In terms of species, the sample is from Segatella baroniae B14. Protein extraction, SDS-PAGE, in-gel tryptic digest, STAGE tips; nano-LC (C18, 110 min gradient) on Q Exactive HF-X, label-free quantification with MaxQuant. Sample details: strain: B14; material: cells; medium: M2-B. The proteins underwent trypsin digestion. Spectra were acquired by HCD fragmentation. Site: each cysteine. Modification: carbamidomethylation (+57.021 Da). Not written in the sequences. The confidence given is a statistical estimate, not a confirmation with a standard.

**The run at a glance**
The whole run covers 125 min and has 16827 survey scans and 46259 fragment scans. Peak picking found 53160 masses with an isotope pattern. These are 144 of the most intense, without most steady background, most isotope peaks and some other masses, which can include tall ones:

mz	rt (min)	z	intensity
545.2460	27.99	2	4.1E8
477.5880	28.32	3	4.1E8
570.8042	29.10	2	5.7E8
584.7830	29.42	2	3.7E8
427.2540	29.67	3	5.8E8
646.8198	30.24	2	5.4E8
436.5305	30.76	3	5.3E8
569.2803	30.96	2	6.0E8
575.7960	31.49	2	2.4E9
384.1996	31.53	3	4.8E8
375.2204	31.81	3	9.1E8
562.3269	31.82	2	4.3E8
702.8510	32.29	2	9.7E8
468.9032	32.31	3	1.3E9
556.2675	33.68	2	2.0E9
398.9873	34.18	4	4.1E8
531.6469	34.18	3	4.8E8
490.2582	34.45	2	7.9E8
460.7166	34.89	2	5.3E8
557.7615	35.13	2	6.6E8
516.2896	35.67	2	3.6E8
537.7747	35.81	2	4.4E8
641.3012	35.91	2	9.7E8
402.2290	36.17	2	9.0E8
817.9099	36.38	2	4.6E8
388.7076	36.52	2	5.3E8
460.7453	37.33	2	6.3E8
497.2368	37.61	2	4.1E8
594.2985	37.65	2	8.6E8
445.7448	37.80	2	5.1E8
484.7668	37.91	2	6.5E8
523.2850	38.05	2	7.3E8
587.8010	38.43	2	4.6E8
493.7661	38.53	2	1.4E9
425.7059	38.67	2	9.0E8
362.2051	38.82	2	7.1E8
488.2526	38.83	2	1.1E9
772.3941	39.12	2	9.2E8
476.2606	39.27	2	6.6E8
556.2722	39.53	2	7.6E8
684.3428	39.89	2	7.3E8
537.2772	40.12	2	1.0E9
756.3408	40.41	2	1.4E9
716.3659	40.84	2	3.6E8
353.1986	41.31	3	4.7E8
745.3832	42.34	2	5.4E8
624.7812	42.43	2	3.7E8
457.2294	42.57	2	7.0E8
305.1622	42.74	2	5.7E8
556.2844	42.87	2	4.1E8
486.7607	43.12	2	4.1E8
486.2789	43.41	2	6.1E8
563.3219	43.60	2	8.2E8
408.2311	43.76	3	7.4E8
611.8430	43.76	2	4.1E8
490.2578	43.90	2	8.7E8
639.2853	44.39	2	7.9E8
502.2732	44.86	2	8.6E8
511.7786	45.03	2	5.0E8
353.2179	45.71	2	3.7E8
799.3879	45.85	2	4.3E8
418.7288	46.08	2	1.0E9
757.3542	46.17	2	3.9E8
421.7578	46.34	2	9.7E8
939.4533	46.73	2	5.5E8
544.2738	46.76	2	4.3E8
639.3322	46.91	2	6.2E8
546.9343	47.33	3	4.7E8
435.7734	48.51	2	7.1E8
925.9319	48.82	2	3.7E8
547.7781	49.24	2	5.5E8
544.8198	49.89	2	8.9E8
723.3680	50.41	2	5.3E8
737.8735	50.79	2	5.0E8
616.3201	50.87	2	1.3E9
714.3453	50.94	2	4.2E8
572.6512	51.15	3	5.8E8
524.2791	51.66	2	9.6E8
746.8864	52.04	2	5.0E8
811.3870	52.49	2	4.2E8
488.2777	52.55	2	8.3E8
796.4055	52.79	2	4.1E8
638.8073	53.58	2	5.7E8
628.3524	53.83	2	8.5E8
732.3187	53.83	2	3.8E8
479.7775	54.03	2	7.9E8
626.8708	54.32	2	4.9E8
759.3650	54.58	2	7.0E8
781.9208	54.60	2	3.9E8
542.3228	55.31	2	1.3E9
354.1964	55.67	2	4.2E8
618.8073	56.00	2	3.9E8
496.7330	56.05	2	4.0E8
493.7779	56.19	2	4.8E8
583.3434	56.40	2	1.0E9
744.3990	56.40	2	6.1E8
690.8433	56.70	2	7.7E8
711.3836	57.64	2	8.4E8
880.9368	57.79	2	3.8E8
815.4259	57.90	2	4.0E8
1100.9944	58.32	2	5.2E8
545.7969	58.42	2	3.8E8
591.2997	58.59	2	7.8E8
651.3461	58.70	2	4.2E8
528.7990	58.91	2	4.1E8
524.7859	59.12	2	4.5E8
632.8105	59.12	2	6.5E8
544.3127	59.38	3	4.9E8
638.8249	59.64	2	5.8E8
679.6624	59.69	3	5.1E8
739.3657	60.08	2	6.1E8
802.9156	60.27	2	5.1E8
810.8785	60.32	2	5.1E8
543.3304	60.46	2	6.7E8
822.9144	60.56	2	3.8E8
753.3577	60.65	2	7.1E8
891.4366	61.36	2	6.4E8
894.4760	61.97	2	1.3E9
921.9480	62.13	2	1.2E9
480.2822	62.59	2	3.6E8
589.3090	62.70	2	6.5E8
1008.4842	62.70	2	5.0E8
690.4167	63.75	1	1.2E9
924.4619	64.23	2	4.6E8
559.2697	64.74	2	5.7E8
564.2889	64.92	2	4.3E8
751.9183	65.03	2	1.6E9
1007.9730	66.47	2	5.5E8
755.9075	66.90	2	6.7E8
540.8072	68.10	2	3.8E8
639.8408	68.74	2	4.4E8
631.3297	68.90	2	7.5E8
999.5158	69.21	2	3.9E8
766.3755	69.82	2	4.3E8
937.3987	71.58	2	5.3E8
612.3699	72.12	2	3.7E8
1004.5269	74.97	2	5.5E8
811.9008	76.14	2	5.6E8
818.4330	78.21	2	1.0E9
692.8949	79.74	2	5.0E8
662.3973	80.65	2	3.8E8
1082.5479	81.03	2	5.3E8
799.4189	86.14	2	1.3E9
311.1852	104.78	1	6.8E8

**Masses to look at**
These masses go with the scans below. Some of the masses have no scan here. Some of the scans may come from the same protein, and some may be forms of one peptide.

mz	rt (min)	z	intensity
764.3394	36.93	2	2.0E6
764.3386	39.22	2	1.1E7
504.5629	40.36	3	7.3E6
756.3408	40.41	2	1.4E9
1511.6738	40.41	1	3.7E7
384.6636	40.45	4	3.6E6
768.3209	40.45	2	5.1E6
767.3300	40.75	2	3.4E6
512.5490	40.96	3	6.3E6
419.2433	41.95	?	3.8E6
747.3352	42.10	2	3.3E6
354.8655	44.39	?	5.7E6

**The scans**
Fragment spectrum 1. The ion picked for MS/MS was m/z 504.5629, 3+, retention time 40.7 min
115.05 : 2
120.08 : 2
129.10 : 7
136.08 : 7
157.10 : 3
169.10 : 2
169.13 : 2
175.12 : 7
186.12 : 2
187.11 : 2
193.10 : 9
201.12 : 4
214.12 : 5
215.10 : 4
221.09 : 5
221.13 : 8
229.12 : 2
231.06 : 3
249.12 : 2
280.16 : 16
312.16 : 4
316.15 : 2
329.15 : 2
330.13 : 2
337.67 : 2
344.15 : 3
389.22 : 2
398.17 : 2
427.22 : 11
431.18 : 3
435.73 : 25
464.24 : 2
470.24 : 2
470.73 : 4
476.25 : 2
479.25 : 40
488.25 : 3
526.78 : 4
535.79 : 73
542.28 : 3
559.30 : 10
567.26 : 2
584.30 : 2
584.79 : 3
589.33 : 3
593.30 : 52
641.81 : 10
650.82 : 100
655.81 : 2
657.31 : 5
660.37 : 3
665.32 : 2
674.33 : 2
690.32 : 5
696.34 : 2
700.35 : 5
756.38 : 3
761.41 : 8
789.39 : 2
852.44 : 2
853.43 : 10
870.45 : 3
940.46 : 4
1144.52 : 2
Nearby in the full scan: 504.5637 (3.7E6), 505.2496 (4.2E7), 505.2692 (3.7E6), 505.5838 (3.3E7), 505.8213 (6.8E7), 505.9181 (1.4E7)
First choice: GYASPEGNAEFNQK (good, 90%)
Protein: Putative immunoreactive 43 kDa antigen PG32 (PBR_2501, D8DZE1, Segatella baroniae)
Peak assignments: 120.08 immonium F, 129.10 y1-18, 136.08 immonium Y, 193.10 a2, 221.09 b2, 389.22 y3, 567.26 y10^2, 665.32 y5
Apparently also in the isolation window: GGVDDLSPVDNNRR, 3+, precursor 505.25. Ions: 115.05 b2, 175.12 y1, 214.12 b3, 329.15 b4, 559.30 y4, 674.33 y5, 870.45 y7

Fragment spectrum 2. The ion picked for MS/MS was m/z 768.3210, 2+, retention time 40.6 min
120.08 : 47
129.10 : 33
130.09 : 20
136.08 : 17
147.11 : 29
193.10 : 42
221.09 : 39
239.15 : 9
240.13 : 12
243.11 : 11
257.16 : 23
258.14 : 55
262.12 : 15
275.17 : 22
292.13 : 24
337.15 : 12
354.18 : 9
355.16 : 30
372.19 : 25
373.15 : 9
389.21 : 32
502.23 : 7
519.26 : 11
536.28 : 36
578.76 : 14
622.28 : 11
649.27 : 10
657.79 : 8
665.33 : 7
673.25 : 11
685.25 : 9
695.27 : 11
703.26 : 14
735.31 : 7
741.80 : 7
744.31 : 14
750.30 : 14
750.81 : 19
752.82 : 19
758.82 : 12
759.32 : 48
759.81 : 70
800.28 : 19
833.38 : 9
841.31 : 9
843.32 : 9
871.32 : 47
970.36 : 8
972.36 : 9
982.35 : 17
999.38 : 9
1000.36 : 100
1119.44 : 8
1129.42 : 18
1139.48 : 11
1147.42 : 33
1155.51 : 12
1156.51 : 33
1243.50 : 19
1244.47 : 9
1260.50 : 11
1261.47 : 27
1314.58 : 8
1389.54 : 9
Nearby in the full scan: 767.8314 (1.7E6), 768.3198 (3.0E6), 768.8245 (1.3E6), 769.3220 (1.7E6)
Against scan 1, this peptide measures about 23.96 Da heavier. The peaks in common include scan 1's b2, y3 and y5.
First choice: GYASPEGNAEFNQK and an aluminium ion in place of three protons (+23.958 Da), position not fixed by the fragments (good, 90%)
Protein: Putative immunoreactive 43 kDa antigen PG32 (PBR_2501, D8DZE1, Segatella baroniae)
Peak assignments: 120.08 immonium F, 129.10 y1-18, 130.09 y1-17, 136.08 immonium Y, 147.11 y1, 193.10 a2, 221.09 b2, 243.11 NQ internal, 257.16 y2-18, 258.14 y2-17, 262.12 FN internal, 275.17 y2, 292.13 b3, 372.19 y3-17, 389.21 y3, 519.26 y4-17, 536.28 y4, 649.27 y12-18^2, 665.33 y5, 759.32 prec-18^2, 759.81 prec-17^2, 800.28 b8, 833.38 y7-17, 843.32 a9, 871.32 b9, 972.36 a10, 982.35 b10-18, 1000.36 b10, 1119.44 a11, 1129.42 b11-18, 1139.48 y10-18, 1147.42 b11, 1261.47 b12, 1389.54 b13

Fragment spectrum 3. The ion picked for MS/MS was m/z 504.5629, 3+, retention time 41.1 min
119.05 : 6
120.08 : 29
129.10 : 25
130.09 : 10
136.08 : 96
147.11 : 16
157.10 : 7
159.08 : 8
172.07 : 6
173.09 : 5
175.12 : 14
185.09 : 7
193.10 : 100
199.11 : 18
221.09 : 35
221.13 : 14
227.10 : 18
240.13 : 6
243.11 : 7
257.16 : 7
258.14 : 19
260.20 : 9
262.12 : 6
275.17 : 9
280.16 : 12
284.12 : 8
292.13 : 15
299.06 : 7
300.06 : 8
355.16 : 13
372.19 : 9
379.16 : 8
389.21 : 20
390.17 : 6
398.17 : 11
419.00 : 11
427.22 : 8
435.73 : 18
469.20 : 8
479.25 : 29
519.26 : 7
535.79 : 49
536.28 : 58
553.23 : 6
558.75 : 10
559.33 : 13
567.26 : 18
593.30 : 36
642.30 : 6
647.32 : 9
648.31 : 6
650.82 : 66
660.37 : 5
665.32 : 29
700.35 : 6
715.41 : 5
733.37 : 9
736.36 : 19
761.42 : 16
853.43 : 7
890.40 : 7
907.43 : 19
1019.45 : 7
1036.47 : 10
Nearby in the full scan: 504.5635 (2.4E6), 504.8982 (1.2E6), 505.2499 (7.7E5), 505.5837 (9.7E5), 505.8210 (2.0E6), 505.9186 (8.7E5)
The same precursor as scan 1 and at about the same time. Shared peaks include that scan's b2, y3, y5 and y10^2.
First choice: GYASPEGNAEFNQK (firm, 99%)
Protein: Putative immunoreactive 43 kDa antigen PG32 (PBR_2501, D8DZE1, Segatella baroniae)
Peak assignments: 120.08 immonium F, 129.10 y1-18, 130.09 y1-17, 136.08 immonium Y, 147.11 y1, 157.10 SP-28 internal, 159.08 AS internal, 172.07 GN internal, 185.09 SP internal, 193.10 a2, 199.11 PE-28 internal, 221.09 b2, 227.10 PE internal, 243.11 NQ internal, 257.16 y2-18, 258.14 y2-17, 262.12 FN internal, 275.17 y2, 284.12 PEG internal, 292.13 b3, 372.19 y3-17, 379.16 b4, 389.21 y3, 398.17 PEGN internal, 469.20 PEGNA internal, 519.26 y4-17, 536.28 y4, 558.75 y10-17^2, 567.26 y10^2, 647.32 y5-18, 665.32 y5, 736.36 y6, 890.40 y8-17, 907.43 y8, 1036.47 y9

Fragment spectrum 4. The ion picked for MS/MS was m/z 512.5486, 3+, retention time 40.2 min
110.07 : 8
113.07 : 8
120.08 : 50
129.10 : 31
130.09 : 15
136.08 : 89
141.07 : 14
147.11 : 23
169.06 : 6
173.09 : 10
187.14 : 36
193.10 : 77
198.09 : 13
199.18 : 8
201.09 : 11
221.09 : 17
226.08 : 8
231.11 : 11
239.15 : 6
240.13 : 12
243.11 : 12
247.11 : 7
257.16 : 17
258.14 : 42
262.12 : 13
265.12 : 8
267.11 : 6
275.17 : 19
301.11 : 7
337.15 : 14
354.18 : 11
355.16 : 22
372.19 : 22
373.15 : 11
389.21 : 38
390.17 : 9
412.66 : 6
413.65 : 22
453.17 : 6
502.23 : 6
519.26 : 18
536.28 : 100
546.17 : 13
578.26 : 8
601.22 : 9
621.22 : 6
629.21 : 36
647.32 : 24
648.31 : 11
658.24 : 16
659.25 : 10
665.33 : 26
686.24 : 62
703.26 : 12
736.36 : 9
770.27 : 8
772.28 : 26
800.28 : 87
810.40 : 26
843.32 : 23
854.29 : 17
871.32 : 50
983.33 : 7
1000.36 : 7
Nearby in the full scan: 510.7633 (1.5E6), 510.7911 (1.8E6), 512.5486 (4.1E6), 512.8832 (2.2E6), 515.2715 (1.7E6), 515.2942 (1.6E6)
The same neutral mass as scan 2, in a different charge state and at about the same time. Recurring here: that scan's b8, b9, b10, y1, y2, y3, y4 and y5.
First choice: GYASPEGNAEFNQK with an aluminium ion in place of three protons (+23.958 Da) (unlocalised) (good, 90%)
Protein: Putative immunoreactive 43 kDa antigen PG32 (PBR_2501, D8DZE1, Segatella baroniae)
Peak assignments: 120.08 immonium F, 129.10 y1-18, 130.09 y1-17, 136.08 immonium Y, 147.11 y1, 173.09 AE-28 internal, 193.10 a2, 201.09 AE internal, 221.09 b2, 243.11 NQ internal, 257.16 y2-18, 258.14 y2-17, 262.12 FN internal, 275.17 y2, 372.19 y3-17, 389.21 y3, 519.26 y4-17, 536.28 y4, 601.22 a6, 629.21 b6, 647.32 y5-18, 658.24 a7, 665.33 y5, 686.24 b7, 736.36 y6, 772.28 a8, 800.28 b8, 843.32 a9, 854.29 b9-17, 871.32 b9, 983.33 b10-17, 1000.36 b10

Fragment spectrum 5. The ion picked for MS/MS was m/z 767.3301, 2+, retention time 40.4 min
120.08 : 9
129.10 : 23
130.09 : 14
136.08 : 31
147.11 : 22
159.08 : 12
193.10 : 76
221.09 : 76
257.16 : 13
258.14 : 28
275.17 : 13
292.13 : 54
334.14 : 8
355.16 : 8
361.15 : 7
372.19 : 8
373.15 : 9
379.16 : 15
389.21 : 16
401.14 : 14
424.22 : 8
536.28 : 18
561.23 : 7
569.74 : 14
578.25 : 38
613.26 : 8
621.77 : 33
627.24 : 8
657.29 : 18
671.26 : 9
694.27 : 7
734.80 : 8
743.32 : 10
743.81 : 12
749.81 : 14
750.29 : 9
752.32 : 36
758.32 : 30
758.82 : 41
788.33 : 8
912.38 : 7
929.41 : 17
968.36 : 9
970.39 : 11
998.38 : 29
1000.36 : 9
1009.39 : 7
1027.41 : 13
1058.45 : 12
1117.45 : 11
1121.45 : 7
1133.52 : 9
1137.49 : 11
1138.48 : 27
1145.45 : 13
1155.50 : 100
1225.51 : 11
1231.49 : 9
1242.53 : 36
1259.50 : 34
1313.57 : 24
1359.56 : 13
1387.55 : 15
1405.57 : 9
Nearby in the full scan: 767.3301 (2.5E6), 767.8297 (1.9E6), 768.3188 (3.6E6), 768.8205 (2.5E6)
Compared with scan 1, this peptide measures about 21.98 Da heavier. The peaks in common include scan 1's b2 and y3. Moved by the same mass, divided by the ion's charge: scan 1's y10^2 to 578.25.
First choice: GYASPEGNAEFNQK, carrying a sodium ion in place of a proton (+21.982 Da) at an undetermined site (good, 90%)
Protein: Putative immunoreactive 43 kDa antigen PG32 (PBR_2501, D8DZE1, Segatella baroniae)
Peak assignments: 120.08 immonium F, 129.10 y1-18, 130.09 y1-17, 136.08 immonium Y, 147.11 y1, 159.08 AS internal, 193.10 a2, 221.09 b2, 257.16 y2-18, 258.14 y2-17, 275.17 y2, 292.13 b3, 361.15 b4-18, 372.19 y3-17, 379.16 b4, 389.21 y3, 536.28 y4, 569.74 y10-17^2, 578.25 y10^2, 613.26 y11-17^2, 621.77 y11^2, 627.24 b6, 657.29 y12^2, 758.32 prec-18^2, 758.82 prec-17^2, 970.39 a10, 998.38 b10, 1058.45 y9, 1117.45 a11, 1137.49 y10-18, 1138.48 y10-17, 1145.45 b11, 1155.50 y10, 1225.51 y11-17, 1231.49 a12, 1242.53 y11, 1259.50 b12, 1313.57 y12, 1359.56 a13, 1387.55 b13

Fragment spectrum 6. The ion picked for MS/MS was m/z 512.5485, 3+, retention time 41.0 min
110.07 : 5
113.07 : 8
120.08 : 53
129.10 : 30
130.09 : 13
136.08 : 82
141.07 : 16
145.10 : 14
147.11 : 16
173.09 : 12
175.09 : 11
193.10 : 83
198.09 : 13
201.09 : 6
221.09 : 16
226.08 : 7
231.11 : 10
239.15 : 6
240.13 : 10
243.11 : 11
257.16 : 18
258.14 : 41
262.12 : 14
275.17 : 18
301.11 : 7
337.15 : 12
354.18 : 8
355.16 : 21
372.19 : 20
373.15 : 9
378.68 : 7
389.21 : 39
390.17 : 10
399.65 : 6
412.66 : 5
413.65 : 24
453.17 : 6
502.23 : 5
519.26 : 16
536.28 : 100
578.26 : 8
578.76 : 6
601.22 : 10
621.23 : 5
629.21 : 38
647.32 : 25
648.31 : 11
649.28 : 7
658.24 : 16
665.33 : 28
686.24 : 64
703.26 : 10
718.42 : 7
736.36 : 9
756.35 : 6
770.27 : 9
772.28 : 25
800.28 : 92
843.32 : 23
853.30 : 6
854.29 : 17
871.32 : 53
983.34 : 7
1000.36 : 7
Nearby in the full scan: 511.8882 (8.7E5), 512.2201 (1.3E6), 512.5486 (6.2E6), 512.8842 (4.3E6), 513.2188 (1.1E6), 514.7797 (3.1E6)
The same precursor as scan 4. Shared peaks include that scan's b9, b10, y1, y2, y3, y4, y5 and y6.
First choice: GYASPEGNAEFNQK, carrying an aluminium ion in place of three protons (+23.958 Da) at an undetermined site (good, 90%)
Protein: Putative immunoreactive 43 kDa antigen PG32 (PBR_2501, D8DZE1, Segatella baroniae)
Peak assignments: 120.08 immonium F, 129.10 y1-18, 130.09 y1-17, 136.08 immonium Y, 147.11 y1, 173.09 AE-28 internal, 193.10 a2, 201.09 AE internal, 221.09 b2, 243.11 NQ internal, 257.16 y2-18, 258.14 y2-17, 262.12 FN internal, 275.17 y2, 372.19 y3-17, 389.21 y3, 519.26 y4-17, 536.28 y4, 601.22 a6, 629.21 b6, 647.32 y5-18, 658.24 a7, 665.33 y5, 686.24 b7, 736.36 y6, 772.28 a8, 800.28 b8, 843.32 a9, 853.30 b9-18, 854.29 b9-17, 871.32 b9, 1000.36 b10

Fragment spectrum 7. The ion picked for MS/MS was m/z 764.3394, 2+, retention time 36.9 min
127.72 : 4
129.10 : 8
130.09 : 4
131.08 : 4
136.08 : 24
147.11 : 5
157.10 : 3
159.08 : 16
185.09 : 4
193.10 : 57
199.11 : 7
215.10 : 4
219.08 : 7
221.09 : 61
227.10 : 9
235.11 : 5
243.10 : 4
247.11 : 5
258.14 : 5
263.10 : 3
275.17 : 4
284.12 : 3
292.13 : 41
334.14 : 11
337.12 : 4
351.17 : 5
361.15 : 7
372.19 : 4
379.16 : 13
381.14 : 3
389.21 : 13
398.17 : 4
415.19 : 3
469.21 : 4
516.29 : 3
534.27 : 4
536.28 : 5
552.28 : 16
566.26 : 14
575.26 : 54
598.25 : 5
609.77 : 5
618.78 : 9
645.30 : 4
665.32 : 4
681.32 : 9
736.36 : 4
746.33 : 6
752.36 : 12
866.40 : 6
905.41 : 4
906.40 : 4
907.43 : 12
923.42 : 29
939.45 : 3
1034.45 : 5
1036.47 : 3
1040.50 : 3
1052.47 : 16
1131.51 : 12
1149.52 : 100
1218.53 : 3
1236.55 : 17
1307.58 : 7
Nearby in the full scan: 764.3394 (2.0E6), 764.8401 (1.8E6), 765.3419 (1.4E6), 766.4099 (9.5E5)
First choice: unassigned

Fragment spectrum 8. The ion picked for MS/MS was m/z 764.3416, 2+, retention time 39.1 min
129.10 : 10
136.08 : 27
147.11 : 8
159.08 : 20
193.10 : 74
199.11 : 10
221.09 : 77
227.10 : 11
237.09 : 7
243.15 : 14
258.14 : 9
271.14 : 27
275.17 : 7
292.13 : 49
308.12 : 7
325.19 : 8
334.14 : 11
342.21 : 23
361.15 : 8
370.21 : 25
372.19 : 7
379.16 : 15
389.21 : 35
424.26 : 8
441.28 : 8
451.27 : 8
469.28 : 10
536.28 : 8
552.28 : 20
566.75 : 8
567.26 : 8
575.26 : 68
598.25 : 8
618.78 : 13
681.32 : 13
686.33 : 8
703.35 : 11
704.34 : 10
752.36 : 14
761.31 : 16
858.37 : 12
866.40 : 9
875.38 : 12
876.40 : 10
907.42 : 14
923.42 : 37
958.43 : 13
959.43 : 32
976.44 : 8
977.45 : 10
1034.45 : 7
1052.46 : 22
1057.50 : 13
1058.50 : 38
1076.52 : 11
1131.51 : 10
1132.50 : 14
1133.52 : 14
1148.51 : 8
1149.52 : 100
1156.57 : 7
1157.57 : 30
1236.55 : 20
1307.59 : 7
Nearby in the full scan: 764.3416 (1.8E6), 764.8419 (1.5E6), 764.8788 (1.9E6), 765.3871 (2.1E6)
First choice: unknown

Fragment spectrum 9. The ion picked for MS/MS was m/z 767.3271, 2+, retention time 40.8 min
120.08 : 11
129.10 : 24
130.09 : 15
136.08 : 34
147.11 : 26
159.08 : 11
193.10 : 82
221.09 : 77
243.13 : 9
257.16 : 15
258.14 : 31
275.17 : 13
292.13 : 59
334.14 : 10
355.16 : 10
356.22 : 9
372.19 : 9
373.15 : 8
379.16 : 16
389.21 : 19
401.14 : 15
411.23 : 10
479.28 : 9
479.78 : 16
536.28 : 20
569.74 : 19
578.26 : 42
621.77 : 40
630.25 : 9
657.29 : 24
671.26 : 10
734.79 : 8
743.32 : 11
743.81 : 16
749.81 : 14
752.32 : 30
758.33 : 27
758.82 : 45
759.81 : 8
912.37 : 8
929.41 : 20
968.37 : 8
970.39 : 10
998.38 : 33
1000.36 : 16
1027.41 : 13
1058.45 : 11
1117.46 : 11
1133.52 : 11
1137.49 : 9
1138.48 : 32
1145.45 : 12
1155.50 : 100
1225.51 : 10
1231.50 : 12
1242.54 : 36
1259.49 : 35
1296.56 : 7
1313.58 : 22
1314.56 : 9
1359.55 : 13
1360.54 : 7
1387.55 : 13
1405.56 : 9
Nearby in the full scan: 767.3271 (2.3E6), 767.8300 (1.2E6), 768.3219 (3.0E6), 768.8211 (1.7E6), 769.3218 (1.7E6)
Same precursor as scan 5 and at about the same time. The peaks in common include that scan's y4, y9, y10, y10^2, y11, y11^2, y12 and y12^2.
First choice: GYASPEGNAEFNQK with a sodium ion in place of a proton (+21.982 Da) (unlocalised) (good, 90%)
Protein: Putative immunoreactive 43 kDa antigen PG32 (PBR_2501, D8DZE1, Segatella baroniae)
Peak assignments: 120.08 immonium F, 129.10 y1-18, 130.09 y1-17, 136.08 immonium Y, 147.11 y1, 159.08 AS internal, 193.10 a2, 221.09 b2, 257.16 y2-18, 258.14 y2-17, 275.17 y2, 292.13 b3, 372.19 y3-17, 379.16 b4, 389.21 y3, 536.28 y4, 569.74 y10-17^2, 578.26 y10^2, 621.77 y11^2, 657.29 y12^2, 758.33 prec-18^2, 758.82 prec-17^2, 970.39 a10, 998.38 b10, 1058.45 y9, 1117.46 a11, 1137.49 y10-18, 1138.48 y10-17, 1145.45 b11, 1155.50 y10, 1225.51 y11-17, 1231.50 a12, 1242.54 y11, 1259.49 b12, 1313.58 y12, 1359.55 a13, 1387.55 b13

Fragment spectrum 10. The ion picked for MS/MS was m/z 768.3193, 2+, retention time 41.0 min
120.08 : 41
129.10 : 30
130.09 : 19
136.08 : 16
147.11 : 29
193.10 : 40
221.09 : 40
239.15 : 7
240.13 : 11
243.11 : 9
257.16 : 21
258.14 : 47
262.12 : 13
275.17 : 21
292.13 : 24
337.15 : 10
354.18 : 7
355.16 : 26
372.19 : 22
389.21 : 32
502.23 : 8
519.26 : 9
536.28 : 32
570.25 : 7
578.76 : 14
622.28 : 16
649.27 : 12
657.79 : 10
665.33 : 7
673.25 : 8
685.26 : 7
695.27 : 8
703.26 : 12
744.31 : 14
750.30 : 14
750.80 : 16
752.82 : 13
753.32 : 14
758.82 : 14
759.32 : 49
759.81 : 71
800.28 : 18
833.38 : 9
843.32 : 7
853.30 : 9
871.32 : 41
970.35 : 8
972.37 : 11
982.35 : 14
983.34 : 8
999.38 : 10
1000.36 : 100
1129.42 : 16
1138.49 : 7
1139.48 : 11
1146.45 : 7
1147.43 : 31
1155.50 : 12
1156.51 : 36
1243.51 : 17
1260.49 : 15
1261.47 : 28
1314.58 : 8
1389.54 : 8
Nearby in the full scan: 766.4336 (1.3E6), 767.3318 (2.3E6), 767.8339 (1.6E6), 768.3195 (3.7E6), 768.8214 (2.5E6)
The same neutral mass as scan 4, in a different charge state. Recurring here: scan 4's b8, b9, b10, y1, y2, y3, y4 and y5.
First choice: GYASPEGNAEFNQK with an aluminium ion in place of three protons (+23.958 Da) (unlocalised) (good, 90%)
Protein: Putative immunoreactive 43 kDa antigen PG32 (PBR_2501, D8DZE1, Segatella baroniae)
Peak assignments: 120.08 immonium F, 129.10 y1-18, 130.09 y1-17, 136.08 immonium Y, 147.11 y1, 193.10 a2, 221.09 b2, 243.11 NQ internal, 257.16 y2-18, 258.14 y2-17, 262.12 FN internal, 275.17 y2, 292.13 b3, 372.19 y3-17, 389.21 y3, 519.26 y4-17, 536.28 y4, 649.27 y12-18^2, 665.33 y5, 759.32 prec-18^2, 759.81 prec-17^2, 800.28 b8, 833.38 y7-17, 843.32 a9, 853.30 b9-18, 871.32 b9, 972.37 a10, 982.35 b10-18, 1000.36 b10, 1129.42 b11-18, 1139.48 y10-18, 1147.43 b11, 1261.47 b12, 1389.54 b13

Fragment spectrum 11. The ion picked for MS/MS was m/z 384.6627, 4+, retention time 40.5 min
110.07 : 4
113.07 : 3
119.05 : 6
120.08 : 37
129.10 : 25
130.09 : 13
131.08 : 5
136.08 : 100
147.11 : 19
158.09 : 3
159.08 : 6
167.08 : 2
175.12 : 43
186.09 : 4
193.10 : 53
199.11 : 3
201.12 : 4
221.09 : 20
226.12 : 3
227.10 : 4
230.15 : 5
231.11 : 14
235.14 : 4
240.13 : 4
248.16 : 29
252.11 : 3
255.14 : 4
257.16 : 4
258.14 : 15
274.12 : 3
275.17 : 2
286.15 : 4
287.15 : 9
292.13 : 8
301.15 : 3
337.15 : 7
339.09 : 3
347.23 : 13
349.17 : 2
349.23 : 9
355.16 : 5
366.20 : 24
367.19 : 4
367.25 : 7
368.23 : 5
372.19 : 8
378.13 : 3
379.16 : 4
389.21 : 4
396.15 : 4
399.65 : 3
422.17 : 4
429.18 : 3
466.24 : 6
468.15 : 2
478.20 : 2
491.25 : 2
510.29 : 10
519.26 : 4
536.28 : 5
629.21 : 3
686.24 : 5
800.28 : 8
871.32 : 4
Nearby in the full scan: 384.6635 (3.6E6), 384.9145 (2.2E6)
Same neutral mass as scan 6, at another charge and at about the same time. Shared peaks include that scan's b6, b7, b8, b9, y1, y2, y3 and y4.
First choice: GYASPEGNAEFNQK plus an aluminium ion in place of three protons (+23.958 Da), site not determined (good, 90%)
Protein: Putative immunoreactive 43 kDa antigen PG32 (PBR_2501, D8DZE1, Segatella baroniae)
Peak assignments: 120.08 immonium F, 129.10 y1-18, 130.09 y1-17, 131.08 AS-28 internal, 136.08 immonium Y, 147.11 y1, 159.08 AS internal, 193.10 a2, 221.09 b2, 257.16 y2-18, 258.14 y2-17, 274.12 b3-18, 275.17 y2, 292.13 b3, 372.19 y3-17, 379.16 b4, 389.21 y3, 519.26 y4-17, 536.28 y4, 629.21 b6, 686.24 b7, 800.28 b8, 871.32 b9

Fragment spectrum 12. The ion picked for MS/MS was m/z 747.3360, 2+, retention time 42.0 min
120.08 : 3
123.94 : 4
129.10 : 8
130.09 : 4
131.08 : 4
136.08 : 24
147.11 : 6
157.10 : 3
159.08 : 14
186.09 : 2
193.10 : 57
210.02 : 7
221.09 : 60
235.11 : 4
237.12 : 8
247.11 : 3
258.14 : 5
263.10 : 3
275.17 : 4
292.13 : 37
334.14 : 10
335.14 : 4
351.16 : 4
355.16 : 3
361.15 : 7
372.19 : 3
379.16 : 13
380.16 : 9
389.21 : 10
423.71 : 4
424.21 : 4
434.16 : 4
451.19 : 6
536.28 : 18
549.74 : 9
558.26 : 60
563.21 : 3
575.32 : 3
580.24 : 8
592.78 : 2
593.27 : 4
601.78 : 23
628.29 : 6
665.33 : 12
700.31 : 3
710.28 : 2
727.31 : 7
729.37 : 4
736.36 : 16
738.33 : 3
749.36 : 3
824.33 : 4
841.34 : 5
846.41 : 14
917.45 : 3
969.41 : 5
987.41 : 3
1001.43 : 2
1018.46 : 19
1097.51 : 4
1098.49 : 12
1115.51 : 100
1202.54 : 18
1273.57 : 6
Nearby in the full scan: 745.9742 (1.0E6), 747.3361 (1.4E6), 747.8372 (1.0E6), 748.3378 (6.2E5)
Against scan 1, the neutral mass is about 18.01 Da lighter. Recurring here: scan 1's b2, y3 and y5. Moved by the same mass, divided by the ion's charge: that scan's y10^2 to 558.26.
First choice: GYASPE[Dehydrated]GNAEFNQK (good, 85%); something unlisted (speculative, 15%)
Protein: Putative immunoreactive 43 kDa antigen PG32 (PBR_2501, D8DZE1, Segatella baroniae)
Peak assignments: 120.08 immonium F, 129.10 y1-18, 130.09 y1-17, 131.08 AS-28 internal, 136.08 immonium Y, 147.11 y1, 159.08 AS internal, 186.09 NA internal, 193.10 a2, 221.09 b2, 235.11 YA internal, 258.14 y2-17, 275.17 y2, 292.13 b3, 351.16 a4, 361.15 b4-18, 372.19 y3-17, 379.16 b4, 380.16 PE[Dehydrated]GN internal, 389.21 y3, 451.19 PE[Dehydrated]GNA internal, 536.28 y4, 549.74 y10-17^2, 558.26 y10^2, 580.24 PE[Dehydrated]GNAE internal, 592.78 y11-18^2, 601.78 y11^2, 628.29 y12-18^2, 665.33 y5, 736.36 y6, 738.33 prec-18^2, 1001.43 y9-17, 1018.46 y9, 1097.51 y10-18, 1098.49 y10-17, 1115.51 y10, 1202.54 y11, 1273.57 y12

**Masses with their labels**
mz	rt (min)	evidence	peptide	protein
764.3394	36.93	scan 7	unlabelled	-
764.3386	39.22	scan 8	unlabelled	-
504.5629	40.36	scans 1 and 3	GYASPEGNAEFNQK	Putative immunoreactive 43 kDa antigen PG32 (D8DZE1)
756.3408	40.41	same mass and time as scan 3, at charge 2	GYASPEGNAEFNQK	Putative immunoreactive 43 kDa antigen PG32 (D8DZE1)
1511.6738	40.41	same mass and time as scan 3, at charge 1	GYASPEGNAEFNQK	Putative immunoreactive 43 kDa antigen PG32 (D8DZE1)
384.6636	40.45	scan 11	GYASPEGNAEFNQK + an aluminium ion in place of three protons (+23.958 Da) (site open)	Putative immunoreactive 43 kDa antigen PG32 (D8DZE1)
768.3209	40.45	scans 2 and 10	GYASPEGNAEFNQK, carrying an aluminium ion in place of three protons (+23.958 Da) at an undetermined site	Putative immunoreactive 43 kDa antigen PG32 (D8DZE1)
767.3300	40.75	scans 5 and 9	GYASPEGNAEFNQK plus a sodium ion in place of a proton (+21.982 Da), site not determined	Putative immunoreactive 43 kDa antigen PG32 (D8DZE1)
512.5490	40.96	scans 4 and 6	GYASPEGNAEFNQK, carrying an aluminium ion in place of three protons (+23.958 Da) at an undetermined site	Putative immunoreactive 43 kDa antigen PG32 (D8DZE1)
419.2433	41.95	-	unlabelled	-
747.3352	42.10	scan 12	GYASPE[Dehydrated]GNAEFNQK	Putative immunoreactive 43 kDa antigen PG32 (D8DZE1)
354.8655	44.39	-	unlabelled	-